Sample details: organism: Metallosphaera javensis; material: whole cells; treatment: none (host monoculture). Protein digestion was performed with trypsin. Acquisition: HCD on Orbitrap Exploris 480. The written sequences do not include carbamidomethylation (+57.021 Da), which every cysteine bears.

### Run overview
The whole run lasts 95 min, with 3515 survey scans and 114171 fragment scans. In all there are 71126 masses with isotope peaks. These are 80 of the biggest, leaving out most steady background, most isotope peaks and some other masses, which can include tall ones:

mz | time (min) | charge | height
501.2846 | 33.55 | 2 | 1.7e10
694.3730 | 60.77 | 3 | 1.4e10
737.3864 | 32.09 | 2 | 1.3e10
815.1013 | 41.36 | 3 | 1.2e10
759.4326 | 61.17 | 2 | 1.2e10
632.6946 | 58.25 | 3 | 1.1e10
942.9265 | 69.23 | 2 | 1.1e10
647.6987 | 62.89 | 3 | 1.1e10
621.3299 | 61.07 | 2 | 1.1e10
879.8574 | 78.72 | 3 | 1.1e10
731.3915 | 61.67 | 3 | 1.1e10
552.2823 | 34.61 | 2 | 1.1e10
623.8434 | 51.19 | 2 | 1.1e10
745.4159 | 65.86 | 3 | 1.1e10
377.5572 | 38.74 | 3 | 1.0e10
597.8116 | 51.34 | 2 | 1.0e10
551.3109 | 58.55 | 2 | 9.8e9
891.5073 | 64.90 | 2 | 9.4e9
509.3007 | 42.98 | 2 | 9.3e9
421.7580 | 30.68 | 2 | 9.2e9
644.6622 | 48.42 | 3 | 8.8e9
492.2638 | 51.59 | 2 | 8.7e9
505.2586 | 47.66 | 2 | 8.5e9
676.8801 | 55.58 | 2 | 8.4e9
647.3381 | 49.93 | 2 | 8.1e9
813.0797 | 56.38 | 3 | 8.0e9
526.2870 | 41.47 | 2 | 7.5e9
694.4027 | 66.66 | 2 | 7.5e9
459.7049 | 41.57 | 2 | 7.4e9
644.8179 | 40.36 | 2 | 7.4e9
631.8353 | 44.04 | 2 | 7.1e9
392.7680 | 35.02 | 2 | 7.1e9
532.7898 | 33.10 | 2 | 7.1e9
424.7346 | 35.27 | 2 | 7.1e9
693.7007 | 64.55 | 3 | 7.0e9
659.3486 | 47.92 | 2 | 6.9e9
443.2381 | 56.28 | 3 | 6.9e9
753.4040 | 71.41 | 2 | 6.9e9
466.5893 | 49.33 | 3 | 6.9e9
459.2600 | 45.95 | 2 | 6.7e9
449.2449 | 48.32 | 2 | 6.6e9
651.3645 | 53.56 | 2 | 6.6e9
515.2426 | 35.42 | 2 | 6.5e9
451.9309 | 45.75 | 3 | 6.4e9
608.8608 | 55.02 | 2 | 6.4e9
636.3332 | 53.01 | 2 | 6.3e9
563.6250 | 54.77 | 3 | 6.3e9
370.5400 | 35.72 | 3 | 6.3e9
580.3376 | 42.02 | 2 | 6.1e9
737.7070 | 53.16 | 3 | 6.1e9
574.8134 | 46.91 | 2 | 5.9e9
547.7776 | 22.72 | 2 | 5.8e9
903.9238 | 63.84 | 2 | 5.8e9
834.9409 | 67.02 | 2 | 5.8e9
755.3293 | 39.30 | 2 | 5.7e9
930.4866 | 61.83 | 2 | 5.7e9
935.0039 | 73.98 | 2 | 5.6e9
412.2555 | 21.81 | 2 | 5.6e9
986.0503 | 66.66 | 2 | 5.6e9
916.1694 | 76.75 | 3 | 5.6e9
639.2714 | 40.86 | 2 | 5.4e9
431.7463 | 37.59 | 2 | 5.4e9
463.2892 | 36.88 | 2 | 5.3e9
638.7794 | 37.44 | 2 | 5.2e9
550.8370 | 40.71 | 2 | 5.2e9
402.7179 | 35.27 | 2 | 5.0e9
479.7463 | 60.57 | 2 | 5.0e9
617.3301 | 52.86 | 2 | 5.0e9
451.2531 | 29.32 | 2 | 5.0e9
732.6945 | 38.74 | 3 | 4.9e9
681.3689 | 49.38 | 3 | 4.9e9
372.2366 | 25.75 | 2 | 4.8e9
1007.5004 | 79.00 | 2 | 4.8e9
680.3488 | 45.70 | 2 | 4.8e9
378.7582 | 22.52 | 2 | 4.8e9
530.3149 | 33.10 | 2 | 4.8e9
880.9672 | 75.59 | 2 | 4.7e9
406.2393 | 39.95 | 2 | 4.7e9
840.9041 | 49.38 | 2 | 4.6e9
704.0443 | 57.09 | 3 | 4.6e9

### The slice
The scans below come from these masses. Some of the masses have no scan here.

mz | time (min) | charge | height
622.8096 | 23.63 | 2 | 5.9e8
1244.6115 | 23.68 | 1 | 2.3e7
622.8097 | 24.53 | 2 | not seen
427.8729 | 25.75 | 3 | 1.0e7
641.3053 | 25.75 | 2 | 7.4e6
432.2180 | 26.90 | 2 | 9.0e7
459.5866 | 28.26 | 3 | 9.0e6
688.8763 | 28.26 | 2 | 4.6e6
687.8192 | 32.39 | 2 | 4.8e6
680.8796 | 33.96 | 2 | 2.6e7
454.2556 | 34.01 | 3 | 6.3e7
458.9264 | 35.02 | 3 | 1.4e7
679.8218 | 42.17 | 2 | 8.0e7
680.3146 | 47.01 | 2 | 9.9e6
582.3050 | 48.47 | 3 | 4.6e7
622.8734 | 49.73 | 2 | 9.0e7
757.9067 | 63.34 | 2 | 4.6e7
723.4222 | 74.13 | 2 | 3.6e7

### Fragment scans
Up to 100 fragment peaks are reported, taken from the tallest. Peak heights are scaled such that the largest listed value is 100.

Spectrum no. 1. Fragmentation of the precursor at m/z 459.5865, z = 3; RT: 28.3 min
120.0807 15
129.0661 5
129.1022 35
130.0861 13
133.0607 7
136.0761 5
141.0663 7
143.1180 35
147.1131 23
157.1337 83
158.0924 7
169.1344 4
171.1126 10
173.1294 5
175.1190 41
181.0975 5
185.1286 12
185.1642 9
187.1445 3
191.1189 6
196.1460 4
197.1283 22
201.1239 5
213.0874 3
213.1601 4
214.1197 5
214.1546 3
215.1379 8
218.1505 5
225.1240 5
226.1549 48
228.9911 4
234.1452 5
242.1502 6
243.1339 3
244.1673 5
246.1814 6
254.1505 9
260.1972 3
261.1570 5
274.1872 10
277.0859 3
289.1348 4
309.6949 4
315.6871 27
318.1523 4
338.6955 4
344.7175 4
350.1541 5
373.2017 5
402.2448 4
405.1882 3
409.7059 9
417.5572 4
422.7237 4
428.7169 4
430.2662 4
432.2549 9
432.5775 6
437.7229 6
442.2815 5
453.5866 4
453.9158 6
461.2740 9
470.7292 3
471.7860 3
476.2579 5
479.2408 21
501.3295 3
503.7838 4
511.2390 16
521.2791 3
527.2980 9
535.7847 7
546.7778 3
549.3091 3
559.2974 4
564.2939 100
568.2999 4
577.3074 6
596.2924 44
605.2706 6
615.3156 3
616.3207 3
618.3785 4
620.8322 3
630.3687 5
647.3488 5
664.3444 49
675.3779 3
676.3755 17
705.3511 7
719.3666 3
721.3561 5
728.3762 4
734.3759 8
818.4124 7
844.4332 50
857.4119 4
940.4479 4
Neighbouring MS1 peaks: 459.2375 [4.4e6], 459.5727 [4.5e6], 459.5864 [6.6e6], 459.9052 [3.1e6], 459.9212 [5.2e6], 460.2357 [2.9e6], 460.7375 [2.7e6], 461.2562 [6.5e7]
Annotation: y1 147.1131 | y2 234.1452 | y5 618.3785 | y5++ 309.6949 | y7++ 430.2662 | y8++ 503.7838 | y9++ 568.2999 | b2 242.1502 | y1-H2O 129.1022 | y1-NH3 130.0861 | y8-CH4SO++ 471.7860 | y9-H2O++ 559.2974 | b2-NH3 225.1240 | a2 214.1546 | precursor-H2O+++ 453.5866 | precursor-NH3+++ 453.9158
Hits:
* QLEM(+15.99)IQK(+14.02)EISK (0.30)
* QLEM(+15.99)IQKE(+14.02)ISK (0.10)
Localization is not certain.

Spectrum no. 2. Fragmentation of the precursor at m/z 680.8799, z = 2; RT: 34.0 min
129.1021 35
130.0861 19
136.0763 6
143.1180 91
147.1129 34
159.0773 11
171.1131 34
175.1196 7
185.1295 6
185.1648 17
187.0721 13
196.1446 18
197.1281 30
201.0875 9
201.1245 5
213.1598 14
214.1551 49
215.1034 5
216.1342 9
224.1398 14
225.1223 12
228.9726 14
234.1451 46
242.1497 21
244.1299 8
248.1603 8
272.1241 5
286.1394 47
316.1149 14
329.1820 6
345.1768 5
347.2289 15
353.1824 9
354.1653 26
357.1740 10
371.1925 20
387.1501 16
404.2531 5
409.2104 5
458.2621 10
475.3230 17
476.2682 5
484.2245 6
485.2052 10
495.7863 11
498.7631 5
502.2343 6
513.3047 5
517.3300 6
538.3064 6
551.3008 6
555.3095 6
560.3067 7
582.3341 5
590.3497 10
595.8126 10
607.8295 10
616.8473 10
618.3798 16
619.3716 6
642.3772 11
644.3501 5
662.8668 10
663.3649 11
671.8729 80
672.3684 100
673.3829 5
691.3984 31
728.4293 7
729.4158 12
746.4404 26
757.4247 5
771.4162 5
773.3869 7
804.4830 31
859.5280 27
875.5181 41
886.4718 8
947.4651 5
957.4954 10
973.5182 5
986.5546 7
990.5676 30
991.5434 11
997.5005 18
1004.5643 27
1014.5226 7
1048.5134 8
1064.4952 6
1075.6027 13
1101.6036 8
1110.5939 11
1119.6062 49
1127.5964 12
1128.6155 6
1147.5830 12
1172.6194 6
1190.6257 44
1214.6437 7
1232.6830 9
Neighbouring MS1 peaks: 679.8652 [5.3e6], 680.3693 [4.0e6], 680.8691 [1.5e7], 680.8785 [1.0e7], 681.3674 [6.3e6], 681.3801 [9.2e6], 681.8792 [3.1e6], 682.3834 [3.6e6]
Annotation: y1 147.1129 | y2 234.1451 | y3 347.2289 | y4 476.2682 | y5 618.3798 | y6 746.4404 | y7 859.5280 | y8 990.5676 | y8++ 495.7863 | y9 1119.6062 | y9++ 560.3067 | y10 1232.6830 | y10++ 616.8473 | b2 242.1497 | b3 371.1925 | b4 502.2343 | b8 1014.5226 | b9 1127.5964 | b10 1214.6437 | b10++ 607.8295 | y1-H2O 129.1021 | y1-NH3 130.0861 | y2-H2O 216.1342 | y4-H2O 458.2621 | y6-H2O 728.4293 | y6-NH3 729.4158 | y9-H2O 1101.6036 | y9-H2O++ 551.3008 | b2-H2O 224.1398 | b2-NH3 225.1223 | b3-H2O 353.1824 | b3-NH3 354.1653 | b4-H2O 484.2245 | b4-NH3 485.2052 | b8-NH3 997.5005 | b8-H2O++ 498.7631 | b9-NH3 1110.5939 | b9-H2O++ 555.3095 | a2 214.1551 | precursor-H2O++ 671.8729 | precursor-NH3++ 672.3684 | IS internal 201.1245 | IQK(+14.02)E internal 513.3047
Hits:
* QLEMIQK(+14.02)EISK (0.90)

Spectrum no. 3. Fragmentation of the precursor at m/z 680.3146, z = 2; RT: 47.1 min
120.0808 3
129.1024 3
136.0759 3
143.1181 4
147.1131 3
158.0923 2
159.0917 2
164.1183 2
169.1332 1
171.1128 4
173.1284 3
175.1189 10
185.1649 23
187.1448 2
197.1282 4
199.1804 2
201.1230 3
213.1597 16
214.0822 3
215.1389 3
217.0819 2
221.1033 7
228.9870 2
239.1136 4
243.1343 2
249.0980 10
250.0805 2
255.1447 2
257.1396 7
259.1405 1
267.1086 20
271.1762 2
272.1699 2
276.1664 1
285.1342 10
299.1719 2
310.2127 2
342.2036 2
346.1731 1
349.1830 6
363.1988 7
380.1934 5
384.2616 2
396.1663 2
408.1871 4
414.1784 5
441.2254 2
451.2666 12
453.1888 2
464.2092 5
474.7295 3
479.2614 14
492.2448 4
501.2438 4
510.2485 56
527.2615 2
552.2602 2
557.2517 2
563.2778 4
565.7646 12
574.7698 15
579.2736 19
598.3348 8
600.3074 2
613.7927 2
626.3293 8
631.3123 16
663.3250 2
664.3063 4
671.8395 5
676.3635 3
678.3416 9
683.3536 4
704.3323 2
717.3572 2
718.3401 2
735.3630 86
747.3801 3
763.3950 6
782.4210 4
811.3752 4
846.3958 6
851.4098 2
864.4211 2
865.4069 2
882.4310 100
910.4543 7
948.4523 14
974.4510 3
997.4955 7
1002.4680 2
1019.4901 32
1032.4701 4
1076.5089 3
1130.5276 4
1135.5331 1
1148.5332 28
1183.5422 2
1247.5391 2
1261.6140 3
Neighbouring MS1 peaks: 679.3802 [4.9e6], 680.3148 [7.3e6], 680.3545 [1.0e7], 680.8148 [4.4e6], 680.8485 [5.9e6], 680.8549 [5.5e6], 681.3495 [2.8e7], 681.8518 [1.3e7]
Annotation: y1 175.1189 | y3 349.1830 | y4 464.2092 | y5 563.2778 | y6 676.3635 | y7 763.3950 | y8 910.4543 | y9 997.4955 | y1-NH3 158.0923 | b3-H2O 214.0822 | Imm-F 120.0808
Hits:
* GSSMSFSIVN(+0.98)SSR (0.90)

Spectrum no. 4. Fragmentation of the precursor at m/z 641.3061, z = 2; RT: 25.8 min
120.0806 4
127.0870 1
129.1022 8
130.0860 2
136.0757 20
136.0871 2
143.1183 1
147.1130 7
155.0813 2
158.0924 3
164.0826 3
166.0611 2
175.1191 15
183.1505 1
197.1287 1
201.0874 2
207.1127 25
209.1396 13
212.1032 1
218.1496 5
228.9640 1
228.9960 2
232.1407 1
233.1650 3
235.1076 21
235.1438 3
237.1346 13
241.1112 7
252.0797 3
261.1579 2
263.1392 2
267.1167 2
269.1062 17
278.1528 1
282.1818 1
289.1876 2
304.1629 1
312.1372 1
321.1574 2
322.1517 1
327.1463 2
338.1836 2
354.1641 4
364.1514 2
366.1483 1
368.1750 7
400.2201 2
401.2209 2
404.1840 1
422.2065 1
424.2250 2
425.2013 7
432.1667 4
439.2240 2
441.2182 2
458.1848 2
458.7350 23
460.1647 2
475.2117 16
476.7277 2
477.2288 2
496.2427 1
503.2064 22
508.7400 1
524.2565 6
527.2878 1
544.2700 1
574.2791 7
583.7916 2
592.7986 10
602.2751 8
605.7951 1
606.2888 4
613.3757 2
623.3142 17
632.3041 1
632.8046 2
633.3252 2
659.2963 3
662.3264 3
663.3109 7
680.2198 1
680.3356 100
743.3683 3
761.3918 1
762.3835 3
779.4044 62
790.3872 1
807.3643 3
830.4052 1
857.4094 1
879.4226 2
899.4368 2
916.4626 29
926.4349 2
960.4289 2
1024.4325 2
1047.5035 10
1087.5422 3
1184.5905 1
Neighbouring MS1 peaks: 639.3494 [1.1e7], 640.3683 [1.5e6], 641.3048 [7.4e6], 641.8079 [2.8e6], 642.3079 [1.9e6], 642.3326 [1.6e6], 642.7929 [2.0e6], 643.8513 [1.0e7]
Annotation: y1 175.1191 | y2 338.1836 | y5 623.3142 | y6 680.3356 | y7 779.4044 | y8 916.4626 | y8++ 458.7350 | y9 1047.5035 | y9++ 524.2565 | b2 235.1076 | b3 366.1483 | b4 503.2064 | b5 602.2751 | b6 659.2963 | y1-NH3 158.0924 | y2-NH3 321.1574 | y3-NH3 422.2065 | y5-NH3 606.2888 | y6-H2O 662.3264 | y6-NH3 663.3109 | y7-H2O 761.3918 | y7-NH3 762.3835 | y8-NH3 899.4368 | a2 207.1127 | a4 475.2117 | a5 574.2791 | precursor-H2O++ 632.3041 | GP-CO internal 127.0870 | GP internal 155.0813 | HV-CO internal 209.1396 | HV internal 237.1346 | MH-CO internal 241.1112 | MH internal 269.1062 | MHV internal 368.1750 | YMH internal 432.1667 | Imm-Y 136.0757 | precursor-H2O++ 13C 632.8046
Hits:
* AYMHVGPSTYR (0.99)

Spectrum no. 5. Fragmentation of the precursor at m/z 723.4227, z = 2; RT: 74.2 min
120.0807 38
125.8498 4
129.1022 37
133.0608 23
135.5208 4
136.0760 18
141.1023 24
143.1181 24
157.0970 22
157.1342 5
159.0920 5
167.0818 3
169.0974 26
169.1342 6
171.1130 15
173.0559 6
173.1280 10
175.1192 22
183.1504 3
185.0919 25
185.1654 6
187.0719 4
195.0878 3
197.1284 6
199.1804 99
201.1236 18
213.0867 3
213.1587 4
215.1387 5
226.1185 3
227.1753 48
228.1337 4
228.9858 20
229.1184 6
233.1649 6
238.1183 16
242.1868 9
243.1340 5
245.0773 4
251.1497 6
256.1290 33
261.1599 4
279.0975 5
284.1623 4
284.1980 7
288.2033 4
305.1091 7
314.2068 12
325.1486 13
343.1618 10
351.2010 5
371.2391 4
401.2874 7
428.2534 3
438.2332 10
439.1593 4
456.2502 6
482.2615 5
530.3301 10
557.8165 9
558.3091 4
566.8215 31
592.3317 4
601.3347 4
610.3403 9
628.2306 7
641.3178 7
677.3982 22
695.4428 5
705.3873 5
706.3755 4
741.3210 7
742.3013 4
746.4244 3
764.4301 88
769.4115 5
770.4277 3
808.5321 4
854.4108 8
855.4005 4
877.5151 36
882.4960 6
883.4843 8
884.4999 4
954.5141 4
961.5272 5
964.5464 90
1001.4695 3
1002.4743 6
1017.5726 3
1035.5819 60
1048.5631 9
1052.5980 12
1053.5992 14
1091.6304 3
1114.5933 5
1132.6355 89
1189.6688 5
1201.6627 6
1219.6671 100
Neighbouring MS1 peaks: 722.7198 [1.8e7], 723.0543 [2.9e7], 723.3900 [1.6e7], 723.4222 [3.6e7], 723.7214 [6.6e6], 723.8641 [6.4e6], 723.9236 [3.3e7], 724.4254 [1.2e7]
Annotation: -
Hits: unknown

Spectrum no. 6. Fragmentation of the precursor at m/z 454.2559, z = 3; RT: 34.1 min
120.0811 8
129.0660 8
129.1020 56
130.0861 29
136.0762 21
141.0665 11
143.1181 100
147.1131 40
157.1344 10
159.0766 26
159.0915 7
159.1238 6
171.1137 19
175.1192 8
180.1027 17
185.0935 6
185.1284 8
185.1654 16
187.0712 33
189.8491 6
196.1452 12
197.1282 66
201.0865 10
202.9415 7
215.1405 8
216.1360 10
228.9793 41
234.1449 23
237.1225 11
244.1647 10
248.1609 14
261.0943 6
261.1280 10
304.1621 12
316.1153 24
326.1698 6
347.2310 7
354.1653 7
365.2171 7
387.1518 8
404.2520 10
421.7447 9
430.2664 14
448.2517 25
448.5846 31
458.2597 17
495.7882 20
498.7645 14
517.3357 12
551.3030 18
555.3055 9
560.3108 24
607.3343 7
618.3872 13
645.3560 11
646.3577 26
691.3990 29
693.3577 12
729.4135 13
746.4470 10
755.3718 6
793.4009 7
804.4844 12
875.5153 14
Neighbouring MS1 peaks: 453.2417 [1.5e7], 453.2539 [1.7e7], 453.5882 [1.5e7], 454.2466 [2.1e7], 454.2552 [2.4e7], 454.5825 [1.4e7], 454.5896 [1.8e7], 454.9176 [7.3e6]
The same neutral mass as scan 2, in a different charge state and at about the same time. Shared peaks include scan 2's y1, y2, y3, y5, y6, y8++ and y9++.
Annotation: y1 147.1131 | y2 234.1449 | y3 347.2310 | y5 618.3872 | y6 746.4470 | y7++ 430.2664 | y8++ 495.7882 | y9++ 560.3108 | y1-H2O 129.1020 | y1-NH3 130.0861 | y2-H2O 216.1360 | y4-H2O 458.2597 | y6-NH3 729.4135 | y6-NH3++ 365.2171 | y9-H2O++ 551.3030 | b3-NH3 354.1653 | b8-H2O++ 498.7645 | b9-H2O++ 555.3055 | precursor-H2O+++ 448.2517 | precursor-NH3+++ 448.5846
Hits:
* QLEMIQK(+14.02)EISK (0.80)
* QLEMIQKE(+14.02)ISK (0.10)
Localization is not certain.

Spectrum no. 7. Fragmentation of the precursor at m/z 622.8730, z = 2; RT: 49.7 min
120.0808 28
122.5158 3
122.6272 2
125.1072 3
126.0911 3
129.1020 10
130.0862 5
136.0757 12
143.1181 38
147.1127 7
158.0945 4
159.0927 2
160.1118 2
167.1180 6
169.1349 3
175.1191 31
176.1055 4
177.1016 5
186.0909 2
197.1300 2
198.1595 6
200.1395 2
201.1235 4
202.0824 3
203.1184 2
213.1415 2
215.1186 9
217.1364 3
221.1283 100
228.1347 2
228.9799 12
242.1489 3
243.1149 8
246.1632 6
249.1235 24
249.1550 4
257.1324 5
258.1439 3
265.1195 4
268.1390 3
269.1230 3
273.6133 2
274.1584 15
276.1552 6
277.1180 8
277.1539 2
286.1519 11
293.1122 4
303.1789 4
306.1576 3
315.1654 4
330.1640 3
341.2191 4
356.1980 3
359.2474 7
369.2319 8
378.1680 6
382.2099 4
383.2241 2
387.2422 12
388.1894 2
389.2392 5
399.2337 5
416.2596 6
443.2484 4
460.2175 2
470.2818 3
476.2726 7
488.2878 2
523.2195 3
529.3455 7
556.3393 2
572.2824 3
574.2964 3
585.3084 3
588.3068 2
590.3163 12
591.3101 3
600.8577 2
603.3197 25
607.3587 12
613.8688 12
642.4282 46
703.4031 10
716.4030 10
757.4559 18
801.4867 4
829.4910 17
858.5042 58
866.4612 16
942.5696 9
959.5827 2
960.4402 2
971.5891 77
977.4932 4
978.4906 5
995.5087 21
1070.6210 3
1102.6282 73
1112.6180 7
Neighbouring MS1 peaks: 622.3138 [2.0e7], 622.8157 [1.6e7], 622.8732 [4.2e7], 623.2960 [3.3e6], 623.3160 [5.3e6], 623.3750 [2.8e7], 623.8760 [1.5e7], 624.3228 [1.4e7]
Annotation: -
Hits: unidentified

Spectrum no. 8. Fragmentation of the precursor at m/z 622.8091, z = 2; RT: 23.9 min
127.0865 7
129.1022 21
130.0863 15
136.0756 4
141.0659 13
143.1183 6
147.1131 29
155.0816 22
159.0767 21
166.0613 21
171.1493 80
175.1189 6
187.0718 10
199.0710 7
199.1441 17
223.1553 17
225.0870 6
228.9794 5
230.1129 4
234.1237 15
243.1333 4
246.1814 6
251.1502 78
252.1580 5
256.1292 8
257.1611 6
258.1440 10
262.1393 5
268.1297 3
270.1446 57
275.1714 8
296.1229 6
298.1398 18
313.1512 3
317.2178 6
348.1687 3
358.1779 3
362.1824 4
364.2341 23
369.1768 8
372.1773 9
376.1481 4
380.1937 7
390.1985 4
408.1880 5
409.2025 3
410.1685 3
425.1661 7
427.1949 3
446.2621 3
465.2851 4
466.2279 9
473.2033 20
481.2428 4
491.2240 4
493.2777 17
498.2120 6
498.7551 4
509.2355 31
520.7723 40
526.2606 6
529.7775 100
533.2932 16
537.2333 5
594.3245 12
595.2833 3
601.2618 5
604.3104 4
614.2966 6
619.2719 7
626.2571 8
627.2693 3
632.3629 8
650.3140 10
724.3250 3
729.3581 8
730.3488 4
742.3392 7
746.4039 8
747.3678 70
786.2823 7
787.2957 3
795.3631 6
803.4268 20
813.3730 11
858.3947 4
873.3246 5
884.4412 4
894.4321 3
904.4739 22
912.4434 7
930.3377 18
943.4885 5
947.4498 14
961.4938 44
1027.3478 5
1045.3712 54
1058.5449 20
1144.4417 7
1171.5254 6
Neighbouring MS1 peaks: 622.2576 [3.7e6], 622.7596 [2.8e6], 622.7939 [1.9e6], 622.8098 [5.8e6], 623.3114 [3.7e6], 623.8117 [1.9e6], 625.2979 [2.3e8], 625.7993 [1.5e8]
Annotation: y1 147.1131 | y2 246.1814 | y3 317.2178 | y4 446.2621 | y5 533.2932 | y6 632.3629 | y7 746.4039 | y8 803.4268 | y9 904.4739 | y10 961.4938 | y11 1058.5449 | y11++ 529.7775 | b2 187.0718 | y1-H2O 129.1022 | y1-NH3 130.0863 | y10-H2O 943.4885 | y11-H2O++ 520.7723 | a2 159.0767 | a3 256.1292 | precursor-NH3++ 614.2966 | PGTG internal 313.1512 | PGTGN internal 427.1949 | PGTGNV internal 526.2606
Hits:
* GEPGTGNVSEAVK (0.99)

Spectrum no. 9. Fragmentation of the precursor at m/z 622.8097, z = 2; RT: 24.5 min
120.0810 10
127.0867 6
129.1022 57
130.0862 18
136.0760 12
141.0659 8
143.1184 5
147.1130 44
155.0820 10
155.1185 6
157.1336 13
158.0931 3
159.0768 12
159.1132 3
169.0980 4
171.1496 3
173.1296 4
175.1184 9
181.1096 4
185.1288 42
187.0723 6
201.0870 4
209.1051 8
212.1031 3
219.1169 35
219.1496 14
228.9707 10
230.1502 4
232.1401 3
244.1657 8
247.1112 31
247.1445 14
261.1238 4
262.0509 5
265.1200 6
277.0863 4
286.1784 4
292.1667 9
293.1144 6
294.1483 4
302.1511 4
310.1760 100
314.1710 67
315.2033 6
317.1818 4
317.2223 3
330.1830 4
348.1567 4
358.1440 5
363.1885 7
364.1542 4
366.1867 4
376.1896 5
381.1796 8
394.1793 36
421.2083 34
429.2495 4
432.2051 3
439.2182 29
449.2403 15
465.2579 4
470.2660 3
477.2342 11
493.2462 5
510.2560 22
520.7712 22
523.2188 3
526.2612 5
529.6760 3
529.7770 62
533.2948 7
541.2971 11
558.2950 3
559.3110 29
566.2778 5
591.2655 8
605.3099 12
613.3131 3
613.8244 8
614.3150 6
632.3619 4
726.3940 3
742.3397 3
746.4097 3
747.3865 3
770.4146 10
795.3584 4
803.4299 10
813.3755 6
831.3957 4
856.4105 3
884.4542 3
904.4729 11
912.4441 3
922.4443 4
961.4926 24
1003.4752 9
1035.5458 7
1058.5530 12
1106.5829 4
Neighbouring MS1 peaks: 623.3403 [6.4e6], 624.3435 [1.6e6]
Same precursor as scan 8. Shared peaks include that scan's y5, y6, y7, y8, y9, y10, y11 and y11++.
Annotation: y1 147.1130 | y3 317.2223 | y5 533.2948 | y6 632.3619 | y7 746.4097 | y8 803.4299 | y9 904.4729 | y10 961.4926 | y11 1058.5530 | y11++ 529.7770 | b2 187.0723 | y1-H2O 129.1022 | y1-NH3 130.0862 | y11-H2O++ 520.7712 | a2 159.0768 | PGTGNV internal 526.2612
Hits:
* GEPGTGNVSEAVK (0.99)

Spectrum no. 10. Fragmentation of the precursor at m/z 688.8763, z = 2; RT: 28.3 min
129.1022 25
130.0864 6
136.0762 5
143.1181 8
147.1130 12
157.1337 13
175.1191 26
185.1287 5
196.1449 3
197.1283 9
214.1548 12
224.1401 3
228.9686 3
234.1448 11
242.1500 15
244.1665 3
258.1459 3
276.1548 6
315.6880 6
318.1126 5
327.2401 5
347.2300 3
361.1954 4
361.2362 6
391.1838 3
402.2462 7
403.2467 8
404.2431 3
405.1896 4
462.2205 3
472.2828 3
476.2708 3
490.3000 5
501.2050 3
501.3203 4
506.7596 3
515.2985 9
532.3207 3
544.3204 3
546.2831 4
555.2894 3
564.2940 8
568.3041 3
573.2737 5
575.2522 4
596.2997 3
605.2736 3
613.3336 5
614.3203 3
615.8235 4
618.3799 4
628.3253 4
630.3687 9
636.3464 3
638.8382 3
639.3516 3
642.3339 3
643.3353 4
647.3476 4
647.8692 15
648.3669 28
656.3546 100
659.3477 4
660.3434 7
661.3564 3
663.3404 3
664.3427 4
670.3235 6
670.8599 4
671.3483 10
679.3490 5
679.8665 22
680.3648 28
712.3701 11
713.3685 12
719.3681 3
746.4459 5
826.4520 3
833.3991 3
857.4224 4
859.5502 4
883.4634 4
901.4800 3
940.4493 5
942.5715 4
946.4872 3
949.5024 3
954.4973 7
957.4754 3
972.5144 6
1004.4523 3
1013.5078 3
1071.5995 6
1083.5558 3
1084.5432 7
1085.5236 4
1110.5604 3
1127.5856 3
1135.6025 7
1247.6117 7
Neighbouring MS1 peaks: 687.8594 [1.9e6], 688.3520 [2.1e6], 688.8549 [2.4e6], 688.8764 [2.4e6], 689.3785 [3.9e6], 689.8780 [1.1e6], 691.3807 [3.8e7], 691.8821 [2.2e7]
Relative to scan 2, the neutral mass is about 15.99 Da heavier. Recurring here: that scan's b2, y1, y2, y3, y4, y5 and y6. Moved by the same mass, divided by the ion's charge: that scan's b10++ to 615.8235, y9 to 1135.6025, y9++ to 568.3041.
Annotation: y1 147.1130 | y2 234.1448 | y3 347.2300 | y4 476.2708 | y5 618.3799 | y6 746.4459 | y9 1135.6025 | y9++ 568.3041 | b2 242.1500 | b7 901.4800 | b10++ 615.8235 | y1-H2O 129.1022 | y1-NH3 130.0864 | y9-CH4SO 1071.5995 | b2-H2O 224.1401 | b4-NH3 501.2050 | b7-H2O 883.4634 | b8-H2O++ 506.7596 | a2 214.1548 | precursor-H2O++ 679.8665 | precursor-NH3++ 680.3648
Hits:
* QLEM(+15.99)IQK(+14.02)EISK (0.90)

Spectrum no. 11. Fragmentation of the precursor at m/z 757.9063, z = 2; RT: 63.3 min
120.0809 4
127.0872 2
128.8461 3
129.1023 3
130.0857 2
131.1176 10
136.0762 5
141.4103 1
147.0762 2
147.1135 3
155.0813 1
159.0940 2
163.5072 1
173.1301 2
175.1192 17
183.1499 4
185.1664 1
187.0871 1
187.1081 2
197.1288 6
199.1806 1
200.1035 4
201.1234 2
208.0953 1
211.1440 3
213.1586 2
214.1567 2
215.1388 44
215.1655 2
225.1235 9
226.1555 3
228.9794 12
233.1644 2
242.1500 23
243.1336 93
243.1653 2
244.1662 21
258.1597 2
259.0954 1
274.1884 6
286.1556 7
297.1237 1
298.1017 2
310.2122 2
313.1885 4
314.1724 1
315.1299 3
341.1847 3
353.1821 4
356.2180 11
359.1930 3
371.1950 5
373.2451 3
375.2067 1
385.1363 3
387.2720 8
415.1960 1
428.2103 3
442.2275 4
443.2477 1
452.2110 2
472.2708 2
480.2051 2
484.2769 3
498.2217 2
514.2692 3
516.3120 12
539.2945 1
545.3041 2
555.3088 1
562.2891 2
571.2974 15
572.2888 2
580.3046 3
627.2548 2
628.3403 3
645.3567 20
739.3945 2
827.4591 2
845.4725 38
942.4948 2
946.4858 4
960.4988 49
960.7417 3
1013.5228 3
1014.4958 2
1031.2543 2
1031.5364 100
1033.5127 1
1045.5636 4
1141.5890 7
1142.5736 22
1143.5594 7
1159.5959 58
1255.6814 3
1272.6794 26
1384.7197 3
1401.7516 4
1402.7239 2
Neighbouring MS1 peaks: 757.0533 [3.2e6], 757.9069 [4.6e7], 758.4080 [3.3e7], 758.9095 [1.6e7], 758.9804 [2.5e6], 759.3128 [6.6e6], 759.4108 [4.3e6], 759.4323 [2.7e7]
Annotation: y1 175.1192 | y2 274.1884 | y3 387.2720 | y4 516.3120 | y5 645.3567 | y7 845.4725 | y8 960.4988 | y9 1031.5364 | y10 1159.5959 | y10++ 580.3046 | y11 1272.6794 | b2 243.1336 | b3 356.2180 | b4 484.2769 | b5 555.3088 | y7-H2O 827.4591 | y8-H2O 942.4948 | y9-H2O 1013.5228 | y10-H2O 1141.5890 | y10-NH3 1142.5736 | y10-H2O++ 571.2974 | b2-H2O 225.1235 | a2 215.1388 | SL-CO internal 173.1301 | IV-CO internal 185.1664 | QA internal 200.1035 | SL internal 201.1234 | IV internal 213.1586 | IQ-CO internal 214.1567 | IQ internal 242.1500 | IQA internal 313.1885 | QAD internal 315.1299 | EIQ-H2O internal 353.1821 | EIQ internal 371.1950 | EIQA internal 442.2275
Hits:
* IEIQADSLEEIVR (0.99)

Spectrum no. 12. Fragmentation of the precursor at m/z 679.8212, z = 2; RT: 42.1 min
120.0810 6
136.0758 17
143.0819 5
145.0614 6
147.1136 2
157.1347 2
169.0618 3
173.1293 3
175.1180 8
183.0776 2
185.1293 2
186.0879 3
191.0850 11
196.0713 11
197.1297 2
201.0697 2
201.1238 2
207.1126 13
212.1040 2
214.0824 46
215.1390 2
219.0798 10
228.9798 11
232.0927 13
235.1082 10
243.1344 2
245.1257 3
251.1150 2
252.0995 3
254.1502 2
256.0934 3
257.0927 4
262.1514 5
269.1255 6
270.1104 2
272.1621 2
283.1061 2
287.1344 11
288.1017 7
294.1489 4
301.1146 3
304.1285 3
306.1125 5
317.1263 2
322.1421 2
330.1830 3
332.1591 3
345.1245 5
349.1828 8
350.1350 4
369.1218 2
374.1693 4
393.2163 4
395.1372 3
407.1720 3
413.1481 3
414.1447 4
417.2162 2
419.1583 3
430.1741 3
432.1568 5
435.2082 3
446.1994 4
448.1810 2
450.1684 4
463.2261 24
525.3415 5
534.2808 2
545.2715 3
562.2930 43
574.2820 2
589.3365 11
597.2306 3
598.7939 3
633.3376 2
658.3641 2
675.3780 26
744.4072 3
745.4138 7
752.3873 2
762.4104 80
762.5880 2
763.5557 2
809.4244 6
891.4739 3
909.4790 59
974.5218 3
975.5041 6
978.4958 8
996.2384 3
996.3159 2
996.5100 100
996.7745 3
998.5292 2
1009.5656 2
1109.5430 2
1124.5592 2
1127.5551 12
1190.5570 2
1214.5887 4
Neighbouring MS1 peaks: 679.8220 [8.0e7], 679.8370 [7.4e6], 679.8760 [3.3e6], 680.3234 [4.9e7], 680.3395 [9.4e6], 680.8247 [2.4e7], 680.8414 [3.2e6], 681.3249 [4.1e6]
Compared with scan 3, this peptide measures about 0.99 Da lighter. Recurring here: that scan's y1 and y3. Moved by the same mass: scan 3's y4 to 463.2261, y5 to 562.2930, y6 to 675.3780, y7 to 762.4104, y8 to 909.4790.
Annotation: y1 175.1180 | y2 262.1514 | y3 349.1828 | y4 463.2261 | y5 562.2930 | y6 675.3780 | y7 762.4104 | y8 909.4790 | y9 996.5100 | y10 1127.5551 | y11 1214.5887 | b2 145.0614 | b3 232.0927 | b5 450.1684 | b6 597.2306 | y2-NH3 245.1257 | y3-NH3 332.1591 | y4-NH3 446.1994 | y5-NH3 545.2715 | y7-H2O 744.4072 | y8-H2O 891.4739 | y9-H2O 978.4958 | y10-H2O 1109.5430 | y11-H2O++ 598.7939 | b3-H2O 214.0824 | b4-H2O 345.1245 | b5-H2O 432.1568 | SI-CO internal 173.1293 | SM-CO internal 191.0850 | SM-H2O internal 201.0697 | SI internal 201.1238 | SF-CO internal 207.1126 | SM internal 219.0798 | SF internal 235.1082 | SSM-H2O internal 288.1017 | SFS-H2O internal 304.1285 | SSM internal 306.1125 | SFS internal 322.1421 | Imm-F 120.0810
Hits:
* GSSMSFSIVNSSR (0.99)

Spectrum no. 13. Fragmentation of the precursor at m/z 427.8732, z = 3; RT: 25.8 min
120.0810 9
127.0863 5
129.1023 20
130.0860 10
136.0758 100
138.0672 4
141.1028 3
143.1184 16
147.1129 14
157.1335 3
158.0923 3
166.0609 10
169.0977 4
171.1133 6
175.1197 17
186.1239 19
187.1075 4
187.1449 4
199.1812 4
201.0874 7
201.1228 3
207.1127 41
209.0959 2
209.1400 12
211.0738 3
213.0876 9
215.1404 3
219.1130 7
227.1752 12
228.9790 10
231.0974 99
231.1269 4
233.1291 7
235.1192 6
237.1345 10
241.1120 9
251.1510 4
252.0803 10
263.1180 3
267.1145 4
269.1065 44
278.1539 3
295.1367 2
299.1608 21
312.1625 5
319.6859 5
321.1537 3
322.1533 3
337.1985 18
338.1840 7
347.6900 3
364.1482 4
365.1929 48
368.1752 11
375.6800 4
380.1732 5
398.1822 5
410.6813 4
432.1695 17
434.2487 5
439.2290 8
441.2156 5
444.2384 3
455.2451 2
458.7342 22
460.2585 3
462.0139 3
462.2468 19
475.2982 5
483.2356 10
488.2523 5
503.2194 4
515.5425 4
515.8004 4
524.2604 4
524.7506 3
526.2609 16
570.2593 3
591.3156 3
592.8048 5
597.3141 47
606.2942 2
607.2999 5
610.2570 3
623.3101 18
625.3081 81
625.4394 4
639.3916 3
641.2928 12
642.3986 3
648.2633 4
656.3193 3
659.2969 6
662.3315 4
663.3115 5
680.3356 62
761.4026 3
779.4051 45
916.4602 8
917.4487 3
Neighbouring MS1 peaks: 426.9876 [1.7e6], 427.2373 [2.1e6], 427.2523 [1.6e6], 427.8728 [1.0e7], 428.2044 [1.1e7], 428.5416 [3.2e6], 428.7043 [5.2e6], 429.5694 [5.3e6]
Same neutral mass as scan 4, in a different charge state and at about the same time. Shared peaks include scan 4's y1, y2, y5, y6, y7, y8, y8++ and y9++.
Annotation: y1 175.1197 | y2 338.1840 | y3 439.2290 | y4 526.2609 | y5 623.3101 | y5++ 312.1625 | y6 680.3356 | y7 779.4051 | y8 916.4602 | y8++ 458.7342 | y9++ 524.2604 | b6 659.2969 | y1-NH3 158.0923 | y2-NH3 321.1537 | y5-NH3 606.2942 | y6-H2O 662.3315 | y6-NH3 663.3115 | y7-H2O 761.4026 | b6-H2O 641.2928 | a2 207.1127 | MHV internal 368.1752 | YMH internal 432.1695 | Imm-Y 136.0758
Hits:
* AYMHVGPSTYR (0.99)

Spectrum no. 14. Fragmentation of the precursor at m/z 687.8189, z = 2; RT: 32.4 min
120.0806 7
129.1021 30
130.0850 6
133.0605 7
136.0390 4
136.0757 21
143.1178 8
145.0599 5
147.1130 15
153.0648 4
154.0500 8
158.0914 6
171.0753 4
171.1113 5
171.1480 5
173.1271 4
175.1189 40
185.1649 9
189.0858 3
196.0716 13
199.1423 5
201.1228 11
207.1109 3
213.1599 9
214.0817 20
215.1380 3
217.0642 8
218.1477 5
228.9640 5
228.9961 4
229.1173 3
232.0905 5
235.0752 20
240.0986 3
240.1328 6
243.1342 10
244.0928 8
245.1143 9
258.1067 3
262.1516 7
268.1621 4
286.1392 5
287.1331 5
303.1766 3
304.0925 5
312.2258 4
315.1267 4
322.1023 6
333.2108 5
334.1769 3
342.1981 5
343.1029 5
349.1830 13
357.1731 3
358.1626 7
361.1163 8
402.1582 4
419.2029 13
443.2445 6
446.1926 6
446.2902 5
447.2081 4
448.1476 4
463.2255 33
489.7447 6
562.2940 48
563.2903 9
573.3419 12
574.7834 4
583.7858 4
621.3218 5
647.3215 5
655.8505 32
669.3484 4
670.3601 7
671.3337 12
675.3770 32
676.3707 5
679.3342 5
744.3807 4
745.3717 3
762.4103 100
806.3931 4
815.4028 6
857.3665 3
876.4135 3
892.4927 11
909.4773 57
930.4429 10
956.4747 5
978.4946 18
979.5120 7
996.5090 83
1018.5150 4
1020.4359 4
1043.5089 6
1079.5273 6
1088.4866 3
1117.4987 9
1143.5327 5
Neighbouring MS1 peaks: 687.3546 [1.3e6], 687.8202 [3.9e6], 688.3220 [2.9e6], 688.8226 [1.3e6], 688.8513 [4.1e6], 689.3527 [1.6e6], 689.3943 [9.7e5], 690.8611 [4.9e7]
Relative to scan 12, the neutral mass is about 16.00 Da heavier. The peaks in common include scan 12's y2, y3, y4, y5, y6, y7, y8 and y9.
Annotation: y1 175.1189 | y2 262.1516 | y3 349.1830 | y4 463.2255 | y5 562.2940 | y6 675.3770 | y7 762.4103 | y8 909.4773 | y9 996.5090 | b2 145.0599 | b3 232.0905 | y1-NH3 158.0914 | y9-H2O 978.4946 | b3-H2O 214.0817 | b4-CH4SO 315.1267 | b4-H2O 361.1163 | b5-CH4SO 402.1582 | b5-H2O 448.1476 | SI-CO internal 173.1271 | IV-CO internal 185.1649 | SI internal 201.1228 | IV internal 213.1599 | SM(+15.99)-H2O internal 217.0642 | SM(+15.99) internal 235.0752 | Imm-F 120.0806
Hits:
* GSSM(+15.99)SFSIVNSSR (0.99)

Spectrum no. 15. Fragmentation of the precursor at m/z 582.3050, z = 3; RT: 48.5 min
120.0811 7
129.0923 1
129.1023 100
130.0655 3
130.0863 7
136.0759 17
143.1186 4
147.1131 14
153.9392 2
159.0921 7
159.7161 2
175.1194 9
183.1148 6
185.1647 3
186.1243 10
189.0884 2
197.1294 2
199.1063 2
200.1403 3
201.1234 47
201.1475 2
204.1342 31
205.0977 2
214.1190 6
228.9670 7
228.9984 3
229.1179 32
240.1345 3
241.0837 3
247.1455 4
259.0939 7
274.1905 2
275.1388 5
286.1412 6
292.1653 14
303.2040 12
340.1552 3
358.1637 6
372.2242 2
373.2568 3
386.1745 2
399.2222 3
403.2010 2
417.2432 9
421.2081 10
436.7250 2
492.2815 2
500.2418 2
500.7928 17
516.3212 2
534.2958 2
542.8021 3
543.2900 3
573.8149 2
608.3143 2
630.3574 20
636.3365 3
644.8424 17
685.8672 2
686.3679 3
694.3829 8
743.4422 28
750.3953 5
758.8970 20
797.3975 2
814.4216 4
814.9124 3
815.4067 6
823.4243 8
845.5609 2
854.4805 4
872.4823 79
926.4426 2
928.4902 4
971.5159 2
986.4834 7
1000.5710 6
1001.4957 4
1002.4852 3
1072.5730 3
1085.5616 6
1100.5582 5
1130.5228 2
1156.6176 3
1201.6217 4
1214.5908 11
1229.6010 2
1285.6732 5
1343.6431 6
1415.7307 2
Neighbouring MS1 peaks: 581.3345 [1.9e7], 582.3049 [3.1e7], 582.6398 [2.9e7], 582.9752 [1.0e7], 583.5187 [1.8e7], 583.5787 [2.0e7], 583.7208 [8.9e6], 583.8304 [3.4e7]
Annotation: -
Hits: unassigned

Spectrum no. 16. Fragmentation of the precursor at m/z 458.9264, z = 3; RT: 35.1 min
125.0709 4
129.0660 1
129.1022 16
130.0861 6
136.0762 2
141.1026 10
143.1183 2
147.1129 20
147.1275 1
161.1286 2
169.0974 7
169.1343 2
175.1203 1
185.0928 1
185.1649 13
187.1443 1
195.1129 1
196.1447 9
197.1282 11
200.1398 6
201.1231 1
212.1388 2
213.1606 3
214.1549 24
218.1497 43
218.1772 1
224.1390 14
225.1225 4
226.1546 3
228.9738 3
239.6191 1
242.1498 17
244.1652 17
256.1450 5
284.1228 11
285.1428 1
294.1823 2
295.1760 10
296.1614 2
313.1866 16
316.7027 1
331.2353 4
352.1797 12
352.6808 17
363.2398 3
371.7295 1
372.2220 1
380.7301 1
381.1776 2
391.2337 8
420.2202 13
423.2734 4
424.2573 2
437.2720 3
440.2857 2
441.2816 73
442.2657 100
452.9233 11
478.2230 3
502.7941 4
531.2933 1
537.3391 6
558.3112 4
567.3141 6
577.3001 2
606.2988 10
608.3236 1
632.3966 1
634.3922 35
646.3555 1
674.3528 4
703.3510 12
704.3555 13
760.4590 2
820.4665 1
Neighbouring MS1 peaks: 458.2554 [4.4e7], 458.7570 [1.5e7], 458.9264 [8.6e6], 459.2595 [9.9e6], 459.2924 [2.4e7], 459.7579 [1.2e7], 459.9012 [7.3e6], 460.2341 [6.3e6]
Relative to scan 2, the neutral mass is about 14.01 Da heavier. Recurring here: that scan's b2 and y1. Moved by the same mass, divided by the ion's charge: scan 2's y5 to 632.3966, y6 to 760.4590, y8++ to 502.7941, y9++ to 567.3141.
Annotation: y1 147.1129 | y5 632.3966 | y5++ 316.7027 | y6 760.4590 | y6++ 380.7301 | y7++ 437.2720 | y8++ 502.7941 | y9++ 567.3141 | b2 242.1498 | y1-H2O 129.1022 | y1-NH3 130.0861 | y6-H2O++ 371.7295 | y6-NH3++ 372.2220 | y9-H2O++ 558.3112 | b2-H2O 224.1390 | b2-NH3 225.1225 | a2 214.1549 | precursor-H2O+++ 452.9233
Hits:
* QLEMIQK(+14.02)E(+14.02)ISK (0.80)

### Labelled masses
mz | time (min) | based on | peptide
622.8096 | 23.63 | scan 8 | GEPGTGNVSEAVK
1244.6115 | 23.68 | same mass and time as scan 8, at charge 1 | GEPGTGNVSEAVK
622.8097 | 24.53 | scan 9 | GEPGTGNVSEAVK
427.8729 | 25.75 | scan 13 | AYMHVGPSTYR
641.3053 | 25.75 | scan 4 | AYMHVGPSTYR
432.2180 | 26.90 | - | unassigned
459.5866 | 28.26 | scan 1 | QLEM(+15.99)IQK(+14.02)EISK (only a guess)
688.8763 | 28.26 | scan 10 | QLEM(+15.99)IQK(+14.02)EISK
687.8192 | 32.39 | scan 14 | GSSM(+15.99)SFSIVNSSR
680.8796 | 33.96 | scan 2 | QLEMIQK(+14.02)EISK
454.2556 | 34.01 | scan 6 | QLEMIQK(+14.02)EISK (site uncertain)
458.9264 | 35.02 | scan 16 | QLEMIQK(+14.02)E(+14.02)ISK (uncertain)
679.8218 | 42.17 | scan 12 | GSSMSFSIVNSSR
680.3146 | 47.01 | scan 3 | GSSMSFSIVN(+0.98)SSR
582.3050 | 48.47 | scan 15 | unassigned
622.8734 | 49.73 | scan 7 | unassigned
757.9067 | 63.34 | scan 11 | IEIQADSLEEIVR
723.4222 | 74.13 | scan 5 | unassigned